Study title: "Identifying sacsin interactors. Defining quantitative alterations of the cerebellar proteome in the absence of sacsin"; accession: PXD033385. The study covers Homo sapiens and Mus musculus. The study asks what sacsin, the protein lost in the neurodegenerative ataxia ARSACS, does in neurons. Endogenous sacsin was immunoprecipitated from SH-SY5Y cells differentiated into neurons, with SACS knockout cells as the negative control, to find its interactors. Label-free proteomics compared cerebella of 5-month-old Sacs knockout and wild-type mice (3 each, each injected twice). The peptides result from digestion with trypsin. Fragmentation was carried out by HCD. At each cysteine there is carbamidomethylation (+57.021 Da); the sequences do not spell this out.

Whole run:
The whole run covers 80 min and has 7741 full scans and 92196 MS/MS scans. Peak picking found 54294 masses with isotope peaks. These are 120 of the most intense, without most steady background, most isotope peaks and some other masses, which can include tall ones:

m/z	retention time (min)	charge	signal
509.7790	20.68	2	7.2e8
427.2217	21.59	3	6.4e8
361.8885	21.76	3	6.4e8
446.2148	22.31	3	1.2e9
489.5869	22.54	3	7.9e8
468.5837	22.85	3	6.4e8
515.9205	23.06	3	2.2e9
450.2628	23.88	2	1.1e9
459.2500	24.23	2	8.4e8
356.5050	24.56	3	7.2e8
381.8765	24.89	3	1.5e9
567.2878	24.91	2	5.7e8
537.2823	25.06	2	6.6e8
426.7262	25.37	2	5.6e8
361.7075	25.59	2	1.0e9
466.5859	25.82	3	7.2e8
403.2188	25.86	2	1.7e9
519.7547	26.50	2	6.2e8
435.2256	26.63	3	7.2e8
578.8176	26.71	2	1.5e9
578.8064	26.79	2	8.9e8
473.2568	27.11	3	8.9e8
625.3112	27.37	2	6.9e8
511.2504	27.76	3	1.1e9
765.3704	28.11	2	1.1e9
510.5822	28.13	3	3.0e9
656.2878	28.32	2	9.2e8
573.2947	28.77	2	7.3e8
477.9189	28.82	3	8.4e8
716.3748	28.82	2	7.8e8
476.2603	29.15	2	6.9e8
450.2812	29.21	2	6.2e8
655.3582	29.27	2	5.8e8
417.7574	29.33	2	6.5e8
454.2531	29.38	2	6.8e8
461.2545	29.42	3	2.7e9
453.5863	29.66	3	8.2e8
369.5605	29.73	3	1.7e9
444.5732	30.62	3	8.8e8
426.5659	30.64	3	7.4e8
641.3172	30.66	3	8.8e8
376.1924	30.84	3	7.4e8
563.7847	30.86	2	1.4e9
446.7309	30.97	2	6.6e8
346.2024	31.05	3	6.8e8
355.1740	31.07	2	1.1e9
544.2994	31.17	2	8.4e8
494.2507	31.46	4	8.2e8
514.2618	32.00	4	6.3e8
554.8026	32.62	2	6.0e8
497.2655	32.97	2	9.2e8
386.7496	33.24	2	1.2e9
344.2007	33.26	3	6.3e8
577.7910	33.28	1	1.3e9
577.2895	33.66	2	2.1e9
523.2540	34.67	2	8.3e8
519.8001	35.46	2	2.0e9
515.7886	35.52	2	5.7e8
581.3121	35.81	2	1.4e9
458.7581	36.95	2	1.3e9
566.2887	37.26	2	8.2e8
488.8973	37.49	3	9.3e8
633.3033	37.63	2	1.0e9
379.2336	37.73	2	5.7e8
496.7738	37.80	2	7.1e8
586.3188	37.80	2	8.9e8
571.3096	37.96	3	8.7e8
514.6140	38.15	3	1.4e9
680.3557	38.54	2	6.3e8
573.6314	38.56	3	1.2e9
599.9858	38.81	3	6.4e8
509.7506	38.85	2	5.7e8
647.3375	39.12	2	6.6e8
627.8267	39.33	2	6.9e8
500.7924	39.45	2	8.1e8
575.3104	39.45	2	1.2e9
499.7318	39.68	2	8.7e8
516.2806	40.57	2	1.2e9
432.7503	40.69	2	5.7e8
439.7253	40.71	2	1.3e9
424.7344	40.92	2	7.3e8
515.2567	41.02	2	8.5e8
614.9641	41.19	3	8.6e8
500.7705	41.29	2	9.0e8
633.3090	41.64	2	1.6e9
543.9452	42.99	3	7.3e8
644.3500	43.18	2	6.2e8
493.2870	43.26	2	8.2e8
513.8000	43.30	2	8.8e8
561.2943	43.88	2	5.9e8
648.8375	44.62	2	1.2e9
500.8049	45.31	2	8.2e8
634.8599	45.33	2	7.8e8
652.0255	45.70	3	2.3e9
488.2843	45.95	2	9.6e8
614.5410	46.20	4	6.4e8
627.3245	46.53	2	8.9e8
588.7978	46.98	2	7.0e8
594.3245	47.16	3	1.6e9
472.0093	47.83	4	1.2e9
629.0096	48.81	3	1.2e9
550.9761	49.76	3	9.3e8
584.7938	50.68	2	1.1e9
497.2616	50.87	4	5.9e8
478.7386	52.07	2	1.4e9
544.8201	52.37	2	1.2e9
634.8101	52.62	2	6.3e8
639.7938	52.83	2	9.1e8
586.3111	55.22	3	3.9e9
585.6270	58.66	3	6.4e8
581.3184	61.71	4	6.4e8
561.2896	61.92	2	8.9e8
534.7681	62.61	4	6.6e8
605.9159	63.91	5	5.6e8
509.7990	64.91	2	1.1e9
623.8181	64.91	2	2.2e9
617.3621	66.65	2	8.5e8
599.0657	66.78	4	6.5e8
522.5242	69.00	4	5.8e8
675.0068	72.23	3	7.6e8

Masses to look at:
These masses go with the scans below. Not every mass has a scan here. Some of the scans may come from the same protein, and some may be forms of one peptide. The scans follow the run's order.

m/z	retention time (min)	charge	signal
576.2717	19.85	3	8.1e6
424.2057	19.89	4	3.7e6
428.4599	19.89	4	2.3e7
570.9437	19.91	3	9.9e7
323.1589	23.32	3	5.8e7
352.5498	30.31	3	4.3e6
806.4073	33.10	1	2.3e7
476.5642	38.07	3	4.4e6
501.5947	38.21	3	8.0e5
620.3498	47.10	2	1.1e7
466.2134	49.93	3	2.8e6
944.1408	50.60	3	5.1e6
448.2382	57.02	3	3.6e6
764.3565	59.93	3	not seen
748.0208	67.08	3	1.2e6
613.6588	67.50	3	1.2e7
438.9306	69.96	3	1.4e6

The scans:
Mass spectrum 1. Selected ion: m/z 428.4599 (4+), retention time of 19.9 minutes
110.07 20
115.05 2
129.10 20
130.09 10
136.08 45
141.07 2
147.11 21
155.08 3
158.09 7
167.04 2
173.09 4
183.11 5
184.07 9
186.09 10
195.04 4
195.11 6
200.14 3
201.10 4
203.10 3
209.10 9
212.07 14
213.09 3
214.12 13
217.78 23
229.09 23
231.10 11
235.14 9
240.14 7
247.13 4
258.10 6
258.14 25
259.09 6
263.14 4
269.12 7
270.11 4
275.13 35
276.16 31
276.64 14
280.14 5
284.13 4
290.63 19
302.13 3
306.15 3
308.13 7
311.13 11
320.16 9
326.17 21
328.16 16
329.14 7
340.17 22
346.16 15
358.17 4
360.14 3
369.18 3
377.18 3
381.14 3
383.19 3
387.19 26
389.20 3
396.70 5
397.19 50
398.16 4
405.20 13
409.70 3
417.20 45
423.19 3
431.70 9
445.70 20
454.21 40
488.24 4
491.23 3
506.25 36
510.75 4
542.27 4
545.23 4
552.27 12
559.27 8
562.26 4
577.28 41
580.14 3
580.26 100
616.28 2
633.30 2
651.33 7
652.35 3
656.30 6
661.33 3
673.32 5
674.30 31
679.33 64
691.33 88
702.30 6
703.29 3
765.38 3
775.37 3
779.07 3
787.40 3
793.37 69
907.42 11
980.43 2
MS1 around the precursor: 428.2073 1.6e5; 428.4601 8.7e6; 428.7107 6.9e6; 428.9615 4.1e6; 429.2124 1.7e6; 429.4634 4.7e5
Peak assignments: 147.11 = y1, 276.16 = y2, 405.20 = y3, 203.10 = y3++, 506.25 = y4, 577.28 = y5, 691.33 = y6, 275.13 = b2, 346.16 = b3, 417.20 = b4, 209.10 = b4++, 580.26 = b5, 290.63 = b5++, 679.33 = b6, 340.17 = b6++, 793.37 = b7, 397.19 = b7++, 907.42 = b8, 454.21 = b8++, 510.75 = b9++, 129.10 = y1-H2O, 130.09 = y1-NH3, 258.14 = y2-H2O, 387.19 = y3-H2O, 488.24 = y4-H2O, 559.27 = y5-H2O, 280.14 = y5-H2O++, 673.32 = y6-H2O, 674.30 = y6-NH3, 562.26 = b5-H2O, 661.33 = b6-H2O, 445.70 = b8-NH3++, 247.13 = a2, 552.27 = a5, 651.33 = a6, 765.38 = a7, 155.08 = internal AT-H2O, 158.09 = internal NA-CO, 173.09 = internal AT, 186.09 = internal NA, 201.10 = internal NN-CO, 213.09 = internal TE-H2O, 214.12 = internal VN, 229.09 = internal NN, 231.10 = internal TE, 235.14 = internal YV-CO, 259.09 = internal EE, 263.14 = internal YV, 284.13 = internal ATE-H2O, 302.13 = internal ATE, 306.15 = internal AAY, 360.14 = internal TEE, 491.23 = internal YVNN, 110.07 = imm(H), 136.08 = imm(Y)
Match: HHAAYVNNLNATEEK
Certainty: high, 99%
Could also be: none
Source protein: Superoxide dismutase [Mn], mitochondrial (Sod2, P09671)

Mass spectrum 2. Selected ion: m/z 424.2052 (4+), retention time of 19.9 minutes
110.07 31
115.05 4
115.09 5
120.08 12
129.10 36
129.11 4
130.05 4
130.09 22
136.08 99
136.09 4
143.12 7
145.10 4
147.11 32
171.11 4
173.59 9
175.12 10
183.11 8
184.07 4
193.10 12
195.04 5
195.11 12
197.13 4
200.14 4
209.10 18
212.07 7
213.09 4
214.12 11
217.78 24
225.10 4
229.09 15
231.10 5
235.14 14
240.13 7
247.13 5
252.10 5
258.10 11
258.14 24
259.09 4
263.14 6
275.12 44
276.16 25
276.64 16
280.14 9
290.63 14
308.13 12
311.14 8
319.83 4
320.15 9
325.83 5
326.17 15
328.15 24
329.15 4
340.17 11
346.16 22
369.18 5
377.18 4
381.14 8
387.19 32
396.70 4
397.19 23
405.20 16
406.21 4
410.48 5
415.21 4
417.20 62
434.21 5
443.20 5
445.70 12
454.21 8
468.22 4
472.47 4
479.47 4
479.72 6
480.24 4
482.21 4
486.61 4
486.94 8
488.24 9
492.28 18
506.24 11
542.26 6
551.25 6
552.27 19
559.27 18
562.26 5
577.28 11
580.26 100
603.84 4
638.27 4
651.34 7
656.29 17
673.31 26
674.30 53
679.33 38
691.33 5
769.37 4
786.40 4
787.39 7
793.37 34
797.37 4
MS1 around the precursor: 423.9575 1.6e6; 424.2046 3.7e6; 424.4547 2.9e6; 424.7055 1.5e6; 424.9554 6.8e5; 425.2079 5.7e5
Relative to scan 1, this peptide measures about 17.02 Da lighter. The peaks in common include scan 1's b7, b7++, b8++, y1, y2, y3, y4 and y5. Moved by the same mass: scan 1's y6 to 674.30.
Peak assignments: 147.11 = y1, 276.16 = y2, 405.20 = y3, 506.24 = y4, 577.28 = y5, 674.30 = y6, 787.39 = y7, 275.12 = b2, 346.16 = b3, 173.59 = b3++, 417.20 = b4, 209.10 = b4++, 580.26 = b5, 290.63 = b5++, 679.33 = b6, 340.17 = b6++, 793.37 = b7, 397.19 = b7++, 454.21 = b8++, 129.10 = y1-H2O, 130.09 = y1-NH3, 258.14 = y2-H2O, 387.19 = y3-H2O, 488.24 = y4-H2O, 280.14 = y5-H2O++, 656.29 = y6-H2O, 769.37 = y7-H2O, 328.15 = b3-H2O, 562.26 = b5-H2O, 445.70 = b8-NH3++, 247.13 = a2, 552.27 = a5, 651.34 = a6, 213.09 = internal TE-H2O, 214.12 = internal VN, 229.09 = internal NN, 231.10 = internal TE, 235.14 = internal YV-CO, 259.09 = internal EE, 263.14 = internal YV, 377.18 = internal YVN, 110.07 = imm(H), 136.08 = imm(Y)
Match: HHAAYVNNLN[-17.0265]ATEEK
Certainty: low, 55%
Could also be: HHAAYVNN[-17.0265]LNATEEK (very low, 20%)
Localization is not certain.
Source protein: Superoxide dismutase [Mn], mitochondrial (Sod2, P09671), if the peptide is right

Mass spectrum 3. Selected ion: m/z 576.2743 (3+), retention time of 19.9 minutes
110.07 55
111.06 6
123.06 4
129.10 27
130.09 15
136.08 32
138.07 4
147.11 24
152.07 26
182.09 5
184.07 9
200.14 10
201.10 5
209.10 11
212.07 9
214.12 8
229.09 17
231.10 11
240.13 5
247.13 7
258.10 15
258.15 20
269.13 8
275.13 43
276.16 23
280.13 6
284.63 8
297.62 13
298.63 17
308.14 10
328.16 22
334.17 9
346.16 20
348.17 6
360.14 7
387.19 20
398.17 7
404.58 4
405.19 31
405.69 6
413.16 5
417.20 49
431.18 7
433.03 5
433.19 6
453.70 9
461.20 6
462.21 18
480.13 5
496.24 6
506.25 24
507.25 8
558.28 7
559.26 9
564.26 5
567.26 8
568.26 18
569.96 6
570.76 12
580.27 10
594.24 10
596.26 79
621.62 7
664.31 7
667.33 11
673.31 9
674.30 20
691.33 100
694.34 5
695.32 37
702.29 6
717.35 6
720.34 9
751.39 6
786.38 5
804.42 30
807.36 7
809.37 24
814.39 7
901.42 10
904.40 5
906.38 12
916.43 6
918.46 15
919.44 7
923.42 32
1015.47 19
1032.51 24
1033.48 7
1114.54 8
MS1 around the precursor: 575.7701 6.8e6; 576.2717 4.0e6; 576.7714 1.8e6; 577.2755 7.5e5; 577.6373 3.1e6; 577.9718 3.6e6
Peak assignments: none
Match: unassigned

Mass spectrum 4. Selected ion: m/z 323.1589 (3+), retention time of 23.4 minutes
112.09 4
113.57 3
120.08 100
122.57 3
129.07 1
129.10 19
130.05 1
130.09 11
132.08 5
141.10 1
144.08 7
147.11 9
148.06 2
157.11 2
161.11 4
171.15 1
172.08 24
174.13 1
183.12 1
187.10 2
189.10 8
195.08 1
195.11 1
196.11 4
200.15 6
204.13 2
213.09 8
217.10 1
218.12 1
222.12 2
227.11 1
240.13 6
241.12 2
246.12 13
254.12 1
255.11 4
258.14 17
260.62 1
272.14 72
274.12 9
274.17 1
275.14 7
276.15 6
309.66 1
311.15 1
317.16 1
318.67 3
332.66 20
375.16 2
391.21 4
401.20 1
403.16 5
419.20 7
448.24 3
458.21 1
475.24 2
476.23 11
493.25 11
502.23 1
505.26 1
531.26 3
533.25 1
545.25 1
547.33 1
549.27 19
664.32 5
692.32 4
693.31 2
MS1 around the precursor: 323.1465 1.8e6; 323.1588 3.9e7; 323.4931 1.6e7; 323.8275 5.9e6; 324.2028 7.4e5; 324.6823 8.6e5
Peak assignments: 147.11 = y1, 276.15 = y2, 549.27 = y5, 275.14 = y5++, 272.14 = b2, 419.20 = b3, 476.23 = b4, 545.25 = b5, 692.32 = b6, 129.10 = y1-H2O, 130.09 = y1-NH3, 258.14 = y2-H2O, 531.26 = y5-H2O, 254.12 = b2-H2O, 255.11 = b2-NH3, 401.20 = b3-H2O, 458.21 = b4-H2O, 391.21 = a3, 317.16 = prec-H2O+++, 189.10 = internal S[-18.0106]F-CO, 217.10 = internal S[-18.0106]F, 274.12 = internal FGS[-18.0106], 403.16 = internal GS[-18.0106]FE, 112.09 = imm(R-NH3), 120.08 = imm(F)
Match: RDFGS[-18.0106]FEK
Certainty: low, 60%
Could also be: RDFGSFE[-18.0106]K (very low, 30%)
Localization is not certain.
Source protein: Superoxide dismutase [Mn], mitochondrial (Sod2, P09671)

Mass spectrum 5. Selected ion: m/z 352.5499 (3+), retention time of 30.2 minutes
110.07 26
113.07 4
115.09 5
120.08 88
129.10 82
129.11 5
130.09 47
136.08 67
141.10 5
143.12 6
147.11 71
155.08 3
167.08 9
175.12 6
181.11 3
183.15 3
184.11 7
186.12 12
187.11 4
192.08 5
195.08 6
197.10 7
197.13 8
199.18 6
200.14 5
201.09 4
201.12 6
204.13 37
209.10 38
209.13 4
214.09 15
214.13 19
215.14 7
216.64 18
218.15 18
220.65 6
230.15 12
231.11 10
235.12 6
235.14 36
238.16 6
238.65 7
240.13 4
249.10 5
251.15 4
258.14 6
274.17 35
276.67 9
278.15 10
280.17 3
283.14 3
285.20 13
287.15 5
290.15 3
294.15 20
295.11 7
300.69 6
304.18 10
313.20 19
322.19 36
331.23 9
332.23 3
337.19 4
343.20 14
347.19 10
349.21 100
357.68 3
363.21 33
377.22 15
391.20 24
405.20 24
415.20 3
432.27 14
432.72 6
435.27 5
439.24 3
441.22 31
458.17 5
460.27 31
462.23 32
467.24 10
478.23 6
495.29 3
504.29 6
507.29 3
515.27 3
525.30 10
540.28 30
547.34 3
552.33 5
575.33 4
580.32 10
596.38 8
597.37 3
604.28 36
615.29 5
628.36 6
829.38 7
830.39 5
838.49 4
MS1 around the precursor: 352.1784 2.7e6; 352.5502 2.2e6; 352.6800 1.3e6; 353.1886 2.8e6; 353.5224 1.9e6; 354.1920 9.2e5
Peak assignments: 147.11 = y1, 218.15 = y2, 331.23 = y3, 596.38 = y6, 214.13 = b2, 313.20 = b3, 460.27 = b4, 280.17 = b5++, 628.36 = b6, 363.21 = b7++, 838.49 = b8, 129.10 = y1-H2O, 130.09 = y1-NH3, 200.14 = y2-H2O, 201.12 = y2-NH3, 197.10 = b2-NH3, 285.20 = a3, 432.27 = a4, 120.08 = imm(F), 129.11 = imm(R)
Match: GRVFVS[-18.0106]PLAK
Certainty: fairly high, 85%
Could also be: none
Source protein: Dihydrolipoyllysine-residue acetyltransferase component of pyruvate dehydrogenase complex, mitochondrial (Dlat, Q8BMF4)

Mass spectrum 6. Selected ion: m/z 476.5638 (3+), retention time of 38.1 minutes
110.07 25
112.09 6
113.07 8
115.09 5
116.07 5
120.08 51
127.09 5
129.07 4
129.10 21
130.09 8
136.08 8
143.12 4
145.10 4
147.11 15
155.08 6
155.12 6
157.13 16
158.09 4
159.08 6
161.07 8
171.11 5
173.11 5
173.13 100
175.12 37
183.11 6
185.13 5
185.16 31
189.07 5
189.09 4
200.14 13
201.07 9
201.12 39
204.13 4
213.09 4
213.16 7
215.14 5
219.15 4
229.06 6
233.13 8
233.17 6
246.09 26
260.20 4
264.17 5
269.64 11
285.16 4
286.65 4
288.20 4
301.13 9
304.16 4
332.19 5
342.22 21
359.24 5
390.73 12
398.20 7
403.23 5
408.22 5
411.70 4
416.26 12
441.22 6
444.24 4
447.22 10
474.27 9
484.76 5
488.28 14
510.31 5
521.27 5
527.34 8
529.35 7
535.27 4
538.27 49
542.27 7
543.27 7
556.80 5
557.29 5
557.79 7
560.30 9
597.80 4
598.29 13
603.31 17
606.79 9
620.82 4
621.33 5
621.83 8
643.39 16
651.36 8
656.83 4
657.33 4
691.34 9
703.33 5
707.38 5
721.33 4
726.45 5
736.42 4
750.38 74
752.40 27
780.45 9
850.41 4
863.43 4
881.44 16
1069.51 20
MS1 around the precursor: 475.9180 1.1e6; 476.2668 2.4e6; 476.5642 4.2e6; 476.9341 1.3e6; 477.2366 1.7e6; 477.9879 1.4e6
Peak assignments: 175.12 = y1, 304.16 = y2, 441.22 = y3, 538.27 = y4, 269.64 = y4++, 651.36 = y5, 752.40 = y6, 881.44 = y7, 1069.51 = y9, 535.27 = y9++, 246.09 = b2, 158.09 = y1-NH3, 863.43 = y7-H2O, 229.06 = b2-NH3, 285.16 = internal NIG, 110.07 = imm(H), 112.09 = imm(R-NH3)
Match: MNIGMETLPHER
Certainty: high, 99%
Could also be: none
Source protein: Adhesion G protein-coupled receptor B3 (Adgrb3, Q80ZF8)
Likely also present: TVFDEAIR/2 at m/z 475.75, with 201.12 = b2, 288.20 = y2, 359.24 = y3, 488.28 = y4, 603.31 = y5, 750.38 = y6

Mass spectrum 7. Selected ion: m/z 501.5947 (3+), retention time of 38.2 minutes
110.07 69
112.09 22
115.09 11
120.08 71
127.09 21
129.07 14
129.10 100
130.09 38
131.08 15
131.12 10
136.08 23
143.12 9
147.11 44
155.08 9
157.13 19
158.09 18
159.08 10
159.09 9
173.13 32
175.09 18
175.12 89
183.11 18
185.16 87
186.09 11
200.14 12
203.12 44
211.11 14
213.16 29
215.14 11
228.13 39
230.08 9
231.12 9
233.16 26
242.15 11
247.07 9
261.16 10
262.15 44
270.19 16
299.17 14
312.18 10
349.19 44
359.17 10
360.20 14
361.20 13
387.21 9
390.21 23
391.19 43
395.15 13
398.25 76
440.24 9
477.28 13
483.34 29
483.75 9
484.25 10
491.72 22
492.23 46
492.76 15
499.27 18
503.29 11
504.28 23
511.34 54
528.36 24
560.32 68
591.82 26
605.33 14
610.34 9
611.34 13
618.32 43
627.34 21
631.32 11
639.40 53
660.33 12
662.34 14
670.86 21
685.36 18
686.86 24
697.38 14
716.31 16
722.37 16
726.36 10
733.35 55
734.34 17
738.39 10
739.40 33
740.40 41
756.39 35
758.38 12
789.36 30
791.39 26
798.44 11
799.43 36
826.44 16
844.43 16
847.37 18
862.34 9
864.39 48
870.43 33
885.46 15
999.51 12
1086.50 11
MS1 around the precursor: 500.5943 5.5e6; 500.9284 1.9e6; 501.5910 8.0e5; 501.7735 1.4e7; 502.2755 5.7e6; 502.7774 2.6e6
Peak assignments: 175.12 = y1, 262.15 = y2, 391.19 = y3, 504.28 = y4, 618.32 = y5, 733.35 = y6, 864.39 = y7, 270.19 = b2, 398.25 = b3, 511.34 = b4, 639.40 = b5, 885.46 = b7, 999.51 = b8, 158.09 = y1-NH3, 716.31 = y6-NH3, 847.37 = y7-NH3, 127.09 = b2-NH3++, 483.34 = a4, 112.09 = imm(R-NH3)
Match: RLQLQMDNLESR
Certainty: high, 99%
Could also be: none
Source protein: Plexin-A1 (Plxna1, P70206) (or a close relative)

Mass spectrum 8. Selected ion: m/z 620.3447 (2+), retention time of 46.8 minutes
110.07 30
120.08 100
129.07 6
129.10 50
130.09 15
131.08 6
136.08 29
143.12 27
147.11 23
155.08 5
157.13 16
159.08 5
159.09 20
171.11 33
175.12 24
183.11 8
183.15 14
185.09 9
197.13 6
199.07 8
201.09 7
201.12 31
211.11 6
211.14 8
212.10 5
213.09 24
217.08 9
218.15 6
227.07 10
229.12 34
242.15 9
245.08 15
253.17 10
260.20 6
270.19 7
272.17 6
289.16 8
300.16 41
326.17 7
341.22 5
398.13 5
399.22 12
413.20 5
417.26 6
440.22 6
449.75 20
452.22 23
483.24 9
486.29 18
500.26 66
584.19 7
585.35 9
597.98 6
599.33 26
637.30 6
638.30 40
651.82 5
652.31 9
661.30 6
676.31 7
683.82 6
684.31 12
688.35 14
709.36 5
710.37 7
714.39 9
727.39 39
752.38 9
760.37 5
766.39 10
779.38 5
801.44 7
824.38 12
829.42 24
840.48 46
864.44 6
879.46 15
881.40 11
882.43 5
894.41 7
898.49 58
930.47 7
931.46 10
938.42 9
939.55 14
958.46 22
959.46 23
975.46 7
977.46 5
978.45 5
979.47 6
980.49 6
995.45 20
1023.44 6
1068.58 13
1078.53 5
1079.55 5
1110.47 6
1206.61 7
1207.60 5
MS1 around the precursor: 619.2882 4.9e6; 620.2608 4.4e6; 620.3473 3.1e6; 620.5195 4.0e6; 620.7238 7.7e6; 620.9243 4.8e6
Peak assignments: 147.11 = y1, 260.20 = y2, 486.29 = y4, 688.35 = y6, 801.44 = y7, 898.49 = y8, 449.75 = y8++, 229.12 = b2, 980.49 = b9, 129.10 = y1-H2O, 130.09 = y1-NH3, 211.11 = b2-H2O, 201.12 = a2
Match: EVIPISDPELK
Certainty: high, 99%
Could also be: none
Source protein: Serine/threonine-protein phosphatase 4 regulatory subunit 3A (Ppp4r3a, Q6P2K6)
Likely also present: VAEVLQVPPMR/2 at m/z 619.85, with 171.11 = b2, 175.12 = y1, 300.16 = b3, 399.22 = b4, 500.26 = y4, 599.33 = y5, 727.39 = y6, 840.48 = y7

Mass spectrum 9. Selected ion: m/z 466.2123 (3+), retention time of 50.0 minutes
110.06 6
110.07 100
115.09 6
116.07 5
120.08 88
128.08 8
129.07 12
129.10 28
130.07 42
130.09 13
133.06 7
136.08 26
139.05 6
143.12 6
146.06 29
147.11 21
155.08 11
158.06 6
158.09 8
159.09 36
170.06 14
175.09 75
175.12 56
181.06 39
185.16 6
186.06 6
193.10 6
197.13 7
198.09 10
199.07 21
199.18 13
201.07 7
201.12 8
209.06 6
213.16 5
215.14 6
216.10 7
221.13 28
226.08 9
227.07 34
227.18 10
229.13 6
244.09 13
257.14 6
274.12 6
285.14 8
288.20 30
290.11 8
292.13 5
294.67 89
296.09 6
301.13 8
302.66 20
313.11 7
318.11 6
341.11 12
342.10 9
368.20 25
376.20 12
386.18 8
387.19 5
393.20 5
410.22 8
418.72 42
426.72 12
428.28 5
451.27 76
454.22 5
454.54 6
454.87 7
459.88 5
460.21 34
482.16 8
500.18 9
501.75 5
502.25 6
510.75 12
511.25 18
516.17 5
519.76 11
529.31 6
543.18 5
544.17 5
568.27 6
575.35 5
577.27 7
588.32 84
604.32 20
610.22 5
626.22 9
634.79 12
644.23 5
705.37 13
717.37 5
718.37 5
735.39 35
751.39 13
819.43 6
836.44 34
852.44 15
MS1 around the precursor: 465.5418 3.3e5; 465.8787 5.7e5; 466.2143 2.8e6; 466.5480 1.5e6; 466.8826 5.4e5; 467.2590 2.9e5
Peak assignments: 175.12 = y1, 288.20 = y2, 451.27 = y3, 588.32 = y4, 294.67 = y4++, 735.39 = y5, 368.20 = y5++, 836.44 = y6, 418.72 = y6++, 519.76 = y7++, 577.27 = y8++, 634.79 = y9++, 244.09 = b2, 158.09 = y1-NH3, 718.37 = y5-NH3, 410.22 = y6-NH3++, 510.75 = y7-H2O++, 511.25 = y7-NH3++, 568.27 = y8-H2O++, 226.08 = b2-H2O, 227.07 = b2-NH3, 341.11 = b3-H2O, 342.10 = b3-NH3, 543.18 = b4-H2O, 544.17 = b4-NH3, 644.23 = b5-H2O, 216.10 = a2, 460.21 = prec-H2O+++, 257.14 = internal FH-CO, 285.14 = internal FH, 290.11 = internal DW[+15.9949]-CO, 301.13 = internal HY, 318.11 = internal DW[+15.9949], 386.18 = internal TFH, 110.07 = imm(H), 120.08 = imm(F), 136.08 = imm(Y), 159.09 = imm(W)
Match: QDDW[+15.9949]TFHYLR
Certainty: medium, 75%
Could also be: none
Source protein: NADH dehydrogenase [ubiquinone] 1 alpha subcomplex subunit 10, mitochondrial (Ndufa10, Q99LC3), if the peptide is right

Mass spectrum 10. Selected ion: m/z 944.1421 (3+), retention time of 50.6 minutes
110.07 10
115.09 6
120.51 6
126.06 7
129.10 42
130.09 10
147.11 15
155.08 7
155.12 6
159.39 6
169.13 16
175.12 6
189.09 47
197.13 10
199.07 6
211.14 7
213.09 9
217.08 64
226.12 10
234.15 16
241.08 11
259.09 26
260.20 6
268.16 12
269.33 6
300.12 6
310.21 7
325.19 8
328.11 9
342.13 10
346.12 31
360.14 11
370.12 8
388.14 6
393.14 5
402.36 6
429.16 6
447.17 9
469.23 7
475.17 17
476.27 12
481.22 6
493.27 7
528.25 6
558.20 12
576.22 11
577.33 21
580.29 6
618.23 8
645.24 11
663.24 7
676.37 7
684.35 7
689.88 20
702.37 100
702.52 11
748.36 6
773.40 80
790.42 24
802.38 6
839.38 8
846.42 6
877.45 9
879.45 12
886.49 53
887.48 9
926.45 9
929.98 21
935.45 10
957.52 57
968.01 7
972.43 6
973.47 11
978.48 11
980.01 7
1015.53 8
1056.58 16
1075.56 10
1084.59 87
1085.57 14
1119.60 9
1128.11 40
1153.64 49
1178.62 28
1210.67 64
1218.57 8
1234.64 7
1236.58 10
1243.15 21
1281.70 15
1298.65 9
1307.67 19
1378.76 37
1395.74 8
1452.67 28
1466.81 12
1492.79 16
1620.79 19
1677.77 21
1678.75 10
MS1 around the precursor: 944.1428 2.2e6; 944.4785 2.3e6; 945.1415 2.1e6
Peak assignments: 147.11 = y1, 234.15 = y2, 476.27 = y4, 702.37 = y6, 773.40 = y7, 886.49 = y8, 957.52 = y9, 1056.58 = y10, 1153.64 = y11, 577.33 = y11++, 1210.67 = y12, 1281.70 = y13, 1378.76 = y14, 689.88 = y14++, 1492.79 = y15, 879.45 = y17++, 929.98 = y18++, 1084.59 = y21++, 1128.11 = y22++, 1178.62 = y23++, 1243.15 = y24++, 1307.67 = y25++, 217.08 = b2, 346.12 = b3, 475.17 = b4, 576.22 = b5, 663.24 = b6, 1452.67 = b13, 1677.77 = b16, 839.38 = b16++, 129.10 = y1-H2O, 130.09 = y1-NH3, 684.35 = y6-H2O, 1119.60 = y22-NH3++, 1298.65 = y25-H2O++, 199.07 = b2-H2O, 328.11 = b3-H2O, 558.20 = b5-H2O, 645.24 = b6-H2O, 189.09 = a2, 447.17 = a4, 155.08 = internal GP, 169.13 = internal PV-CO, 197.13 = internal PV, 211.14 = internal PL, 226.12 = internal PAG, 241.08 = internal EE-H2O, 259.09 = internal EE, 268.16 = internal PVA, 310.21 = internal PLV, 325.19 = internal AGPV, 342.13 = internal EET-H2O, 360.14 = internal EET, 493.27 = internal PAGPVA, 110.07 = imm(H)
Match: SEEETSPLVTHQNPAGPVAIAPELESK
Certainty: high, 99%
Could also be: none
Source protein: Neutral amino acid transporter A (Slc1a4, O35874)

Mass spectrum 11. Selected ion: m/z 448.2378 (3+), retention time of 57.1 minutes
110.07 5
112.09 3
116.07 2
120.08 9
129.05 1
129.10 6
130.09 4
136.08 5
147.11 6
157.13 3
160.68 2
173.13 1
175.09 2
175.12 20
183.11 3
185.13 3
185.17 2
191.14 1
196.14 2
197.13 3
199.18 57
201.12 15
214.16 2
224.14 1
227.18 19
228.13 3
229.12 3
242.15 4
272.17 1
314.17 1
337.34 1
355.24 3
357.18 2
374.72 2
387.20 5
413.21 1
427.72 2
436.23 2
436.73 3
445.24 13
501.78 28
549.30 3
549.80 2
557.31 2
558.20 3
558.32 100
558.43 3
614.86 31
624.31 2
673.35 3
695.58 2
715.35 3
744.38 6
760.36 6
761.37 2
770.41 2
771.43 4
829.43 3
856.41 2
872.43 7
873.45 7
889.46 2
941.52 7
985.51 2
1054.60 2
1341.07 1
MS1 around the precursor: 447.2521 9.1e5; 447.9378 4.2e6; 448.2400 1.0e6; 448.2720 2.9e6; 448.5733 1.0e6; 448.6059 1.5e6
Peak assignments: none
Match: no reliable match

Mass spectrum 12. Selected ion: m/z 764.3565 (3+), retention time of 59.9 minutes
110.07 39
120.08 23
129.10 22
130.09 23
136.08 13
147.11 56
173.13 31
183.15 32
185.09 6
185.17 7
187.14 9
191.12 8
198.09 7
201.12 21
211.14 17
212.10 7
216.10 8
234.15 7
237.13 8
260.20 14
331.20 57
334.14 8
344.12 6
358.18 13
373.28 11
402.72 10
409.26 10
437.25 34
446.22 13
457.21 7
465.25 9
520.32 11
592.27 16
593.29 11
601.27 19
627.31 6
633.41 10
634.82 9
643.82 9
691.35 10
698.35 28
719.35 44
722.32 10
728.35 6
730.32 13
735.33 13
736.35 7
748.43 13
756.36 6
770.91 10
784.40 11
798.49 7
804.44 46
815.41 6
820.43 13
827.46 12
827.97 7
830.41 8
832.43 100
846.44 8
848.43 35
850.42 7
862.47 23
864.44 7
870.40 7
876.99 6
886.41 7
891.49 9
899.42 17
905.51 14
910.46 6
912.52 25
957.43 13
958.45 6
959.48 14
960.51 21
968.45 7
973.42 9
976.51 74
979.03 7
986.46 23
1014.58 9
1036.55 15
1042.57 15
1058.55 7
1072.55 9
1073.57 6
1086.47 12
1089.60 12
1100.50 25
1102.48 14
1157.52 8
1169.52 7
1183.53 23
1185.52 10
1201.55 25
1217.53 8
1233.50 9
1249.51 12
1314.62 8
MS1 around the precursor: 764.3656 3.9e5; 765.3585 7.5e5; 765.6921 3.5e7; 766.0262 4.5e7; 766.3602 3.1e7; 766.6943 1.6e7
Peak assignments: 147.11 = y1, 234.15 = y2, 331.20 = y3, 446.22 = y4, 593.29 = y5, 756.36 = y6, 870.40 = y7, 957.43 = y8, 1086.47 = y9, 1249.51 = y10, 730.32 = y12++, 986.46 = y17++, 719.35 = b6, 832.43 = b7, 465.25 = b8++, 1042.57 = b9, 129.10 = y1-H2O, 130.09 = y1-NH3, 815.41 = b7-NH3, 691.35 = a6, 804.44 = a7, 1014.58 = a9, 120.08 = imm(F), 136.08 = imm(Y)
Match: YREVNGLPIM[+31.9898]ESNYFDPSK
Certainty: fairly high, 90%
Could also be: none
Source protein: NADH dehydrogenase [ubiquinone] 1 beta subcomplex subunit 11, mitochondrial (Ndufb11, O09111)

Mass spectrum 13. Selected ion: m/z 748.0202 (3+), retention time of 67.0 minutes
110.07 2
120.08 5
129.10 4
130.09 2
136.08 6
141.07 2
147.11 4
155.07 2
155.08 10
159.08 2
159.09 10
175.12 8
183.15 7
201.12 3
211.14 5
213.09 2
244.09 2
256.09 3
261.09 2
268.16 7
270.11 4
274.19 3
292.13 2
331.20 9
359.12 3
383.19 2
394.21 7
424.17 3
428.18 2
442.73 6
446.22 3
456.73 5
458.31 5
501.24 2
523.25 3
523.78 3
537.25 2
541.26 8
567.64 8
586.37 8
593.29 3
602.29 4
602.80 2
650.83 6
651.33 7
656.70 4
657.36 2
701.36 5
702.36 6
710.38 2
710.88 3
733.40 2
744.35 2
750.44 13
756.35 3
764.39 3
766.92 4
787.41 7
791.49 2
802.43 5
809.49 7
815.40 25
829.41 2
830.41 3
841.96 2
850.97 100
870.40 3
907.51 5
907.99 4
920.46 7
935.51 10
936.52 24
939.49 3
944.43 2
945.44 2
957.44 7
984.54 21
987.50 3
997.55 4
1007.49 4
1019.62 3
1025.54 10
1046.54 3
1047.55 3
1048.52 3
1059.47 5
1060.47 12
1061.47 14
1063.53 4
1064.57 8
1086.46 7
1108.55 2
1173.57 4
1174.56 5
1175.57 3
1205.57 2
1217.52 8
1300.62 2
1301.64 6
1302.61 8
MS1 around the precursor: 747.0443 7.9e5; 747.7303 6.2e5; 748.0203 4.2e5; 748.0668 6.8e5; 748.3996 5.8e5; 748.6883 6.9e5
Relative to scan 12, the neutral mass is about 49.01 Da lighter. The peaks in common include scan 12's y1, y3, y4, y5, y6, y7 and y8.
Peak assignments: 147.11 = y1, 331.20 = y3, 446.22 = y4, 593.29 = y5, 756.35 = y6, 870.40 = y7, 957.44 = y8, 1217.52 = y10, 815.40 = b7, 456.73 = b8++, 1025.54 = b9, 129.10 = y1-H2O, 130.09 = y1-NH3, 787.41 = a7, 997.55 = a9, 120.08 = imm(F), 136.08 = imm(Y)
Match: YREVN[-17.0265]GLPIMESNYFDPSK
Certainty: medium, 65%
Could also be: none
Source protein: NADH dehydrogenase [ubiquinone] 1 beta subcomplex subunit 11, mitochondrial (Ndufb11, O09111), if the peptide is right

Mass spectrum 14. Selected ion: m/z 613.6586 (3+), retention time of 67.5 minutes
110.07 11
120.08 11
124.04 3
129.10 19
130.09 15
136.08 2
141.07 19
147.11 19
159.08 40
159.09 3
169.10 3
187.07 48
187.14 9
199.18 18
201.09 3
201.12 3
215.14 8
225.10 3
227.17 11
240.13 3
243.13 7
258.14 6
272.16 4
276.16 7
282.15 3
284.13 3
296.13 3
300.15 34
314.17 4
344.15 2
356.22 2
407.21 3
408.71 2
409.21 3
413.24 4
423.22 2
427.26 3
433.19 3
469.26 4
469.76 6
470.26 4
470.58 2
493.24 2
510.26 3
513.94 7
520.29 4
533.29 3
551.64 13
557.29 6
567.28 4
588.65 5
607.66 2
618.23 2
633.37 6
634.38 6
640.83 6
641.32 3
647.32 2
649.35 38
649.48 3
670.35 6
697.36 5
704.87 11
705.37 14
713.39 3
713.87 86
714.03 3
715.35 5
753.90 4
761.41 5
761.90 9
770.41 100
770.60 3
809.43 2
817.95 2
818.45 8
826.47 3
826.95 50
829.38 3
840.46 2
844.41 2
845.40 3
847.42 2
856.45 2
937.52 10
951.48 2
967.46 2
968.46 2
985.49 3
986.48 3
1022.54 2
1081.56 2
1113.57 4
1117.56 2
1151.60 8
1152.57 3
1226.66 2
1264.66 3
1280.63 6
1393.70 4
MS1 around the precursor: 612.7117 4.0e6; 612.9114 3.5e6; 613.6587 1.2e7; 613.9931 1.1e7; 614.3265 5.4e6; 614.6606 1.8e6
Peak assignments: 147.11 = y1, 276.16 = y2, 423.22 = y3, 510.26 = y4, 567.28 = y5, 829.38 = y7, 985.49 = y8, 493.24 = y8++, 1113.57 = y9, 557.29 = y9++, 1226.66 = y10, 649.35 = y11++, 713.87 = y12++, 770.41 = y13++, 513.94 = y13+++, 826.95 = y14++, 551.64 = y14+++, 187.07 = b2, 300.15 = b3, 413.24 = b4, 129.10 = y1-H2O, 130.09 = y1-NH3, 258.14 = y2-H2O, 967.46 = y8-H2O, 968.46 = y8-NH3, 640.83 = y11-NH3++, 704.87 = y12-H2O++, 705.37 = y12-NH3++, 761.41 = y13-H2O++, 761.90 = y13-NH3++, 817.95 = y14-H2O++, 818.45 = y14-NH3++, 282.15 = b3-H2O, 159.08 = a2, 272.16 = a3, 607.66 = prec-H2O+++, 199.18 = internal LL-CO, 201.09 = internal EA, 215.14 = internal EL-CO, 227.17 = internal LL, 243.13 = internal EL, 314.17 = internal LEA, 356.22 = internal ELL, 427.26 = internal LLEA, 120.08 = imm(F)
Match: GELLEAIKRDFGSFEK
Certainty: high, 99%
Could also be: none
Source protein: Superoxide dismutase [Mn], mitochondrial (Sod2, P09671)

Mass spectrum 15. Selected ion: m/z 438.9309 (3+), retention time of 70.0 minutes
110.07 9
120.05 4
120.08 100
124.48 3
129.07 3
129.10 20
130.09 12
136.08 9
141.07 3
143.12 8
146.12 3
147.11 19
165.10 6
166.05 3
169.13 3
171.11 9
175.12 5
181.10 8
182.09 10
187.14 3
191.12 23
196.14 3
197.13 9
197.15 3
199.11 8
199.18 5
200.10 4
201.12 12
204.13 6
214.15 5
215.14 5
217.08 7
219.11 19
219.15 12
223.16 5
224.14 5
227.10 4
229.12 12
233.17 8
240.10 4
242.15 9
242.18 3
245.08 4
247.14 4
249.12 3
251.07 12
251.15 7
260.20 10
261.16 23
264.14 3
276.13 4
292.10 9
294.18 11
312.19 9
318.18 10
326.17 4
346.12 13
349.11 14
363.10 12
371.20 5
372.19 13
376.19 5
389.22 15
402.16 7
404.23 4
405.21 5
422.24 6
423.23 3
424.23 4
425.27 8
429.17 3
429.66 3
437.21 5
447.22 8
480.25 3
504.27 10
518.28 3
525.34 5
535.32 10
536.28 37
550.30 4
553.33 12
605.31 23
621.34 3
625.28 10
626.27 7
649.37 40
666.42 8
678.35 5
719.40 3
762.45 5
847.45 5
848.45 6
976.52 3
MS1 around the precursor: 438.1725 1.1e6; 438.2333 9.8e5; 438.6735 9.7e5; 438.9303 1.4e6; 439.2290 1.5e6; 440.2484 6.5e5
Peak assignments: 147.11 = y1, 204.13 = y2, 261.16 = y3, 389.22 = y4, 536.28 = y5, 649.37 = y6, 762.45 = y7, 242.15 = b2, 553.33 = b5, 666.42 = b6, 129.10 = y1-H2O, 130.09 = y1-NH3, 372.19 = y4-NH3, 224.14 = b2-H2O, 422.24 = b4-H2O, 423.23 = b4-NH3, 535.32 = b5-H2O, 214.15 = a2, 525.34 = a5, 294.18 = internal LPT-H2O, 312.19 = internal LPT, 425.27 = internal LPTL, 120.08 = imm(F)
Match: QLPTLILFQGGK
Certainty: high, 99%
Could also be: none
Source protein: Thioredoxin-related transmembrane protein 2 (Tmx2, Q9D710)

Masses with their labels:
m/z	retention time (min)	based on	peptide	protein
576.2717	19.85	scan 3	not assigned	-
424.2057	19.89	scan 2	HHAAYVNNLN[-17.0265]ATEEK (uncertain)	Sod2, if the peptide is right
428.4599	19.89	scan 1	HHAAYVNNLNATEEK	Sod2
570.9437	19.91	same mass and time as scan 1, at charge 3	HHAAYVNNLNATEEK	Sod2
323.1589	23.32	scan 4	RDFGS[-18.0106]FEK (site uncertain)	Sod2
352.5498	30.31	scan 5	GRVFVS[-18.0106]PLAK	Dlat
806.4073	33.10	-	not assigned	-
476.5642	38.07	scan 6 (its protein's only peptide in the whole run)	MNIGMETLPHER	Adgrb3 (rests on one peptide)
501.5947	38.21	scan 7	RLQLQMDNLESR	Plxna1 (or a close relative)
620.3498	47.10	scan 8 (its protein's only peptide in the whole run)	EVIPISDPELK	Ppp4r3a (rests on one peptide)
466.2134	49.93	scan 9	QDDW[+15.9949]TFHYLR (uncertain)	Ndufa10, if the peptide is right
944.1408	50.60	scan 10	SEEETSPLVTHQNPAGPVAIAPELESK	Slc1a4
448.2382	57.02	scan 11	not assigned	-
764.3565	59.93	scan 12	YREVNGLPIM[+31.9898]ESNYFDPSK	Ndufb11
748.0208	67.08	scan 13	YREVN[-17.0265]GLPIMESNYFDPSK (uncertain)	Ndufb11, if the peptide is right
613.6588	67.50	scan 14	GELLEAIKRDFGSFEK	Sod2
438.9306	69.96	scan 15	QLPTLILFQGGK	Tmx2

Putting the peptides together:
- Scans 1, 4 and 14: 3 peptides of Superoxide dismutase [Mn], mitochondrial (Sod2, P09671). These scans cover residues 54-68 and 115-130 of its 222 residues. Scan 2 may belong here too.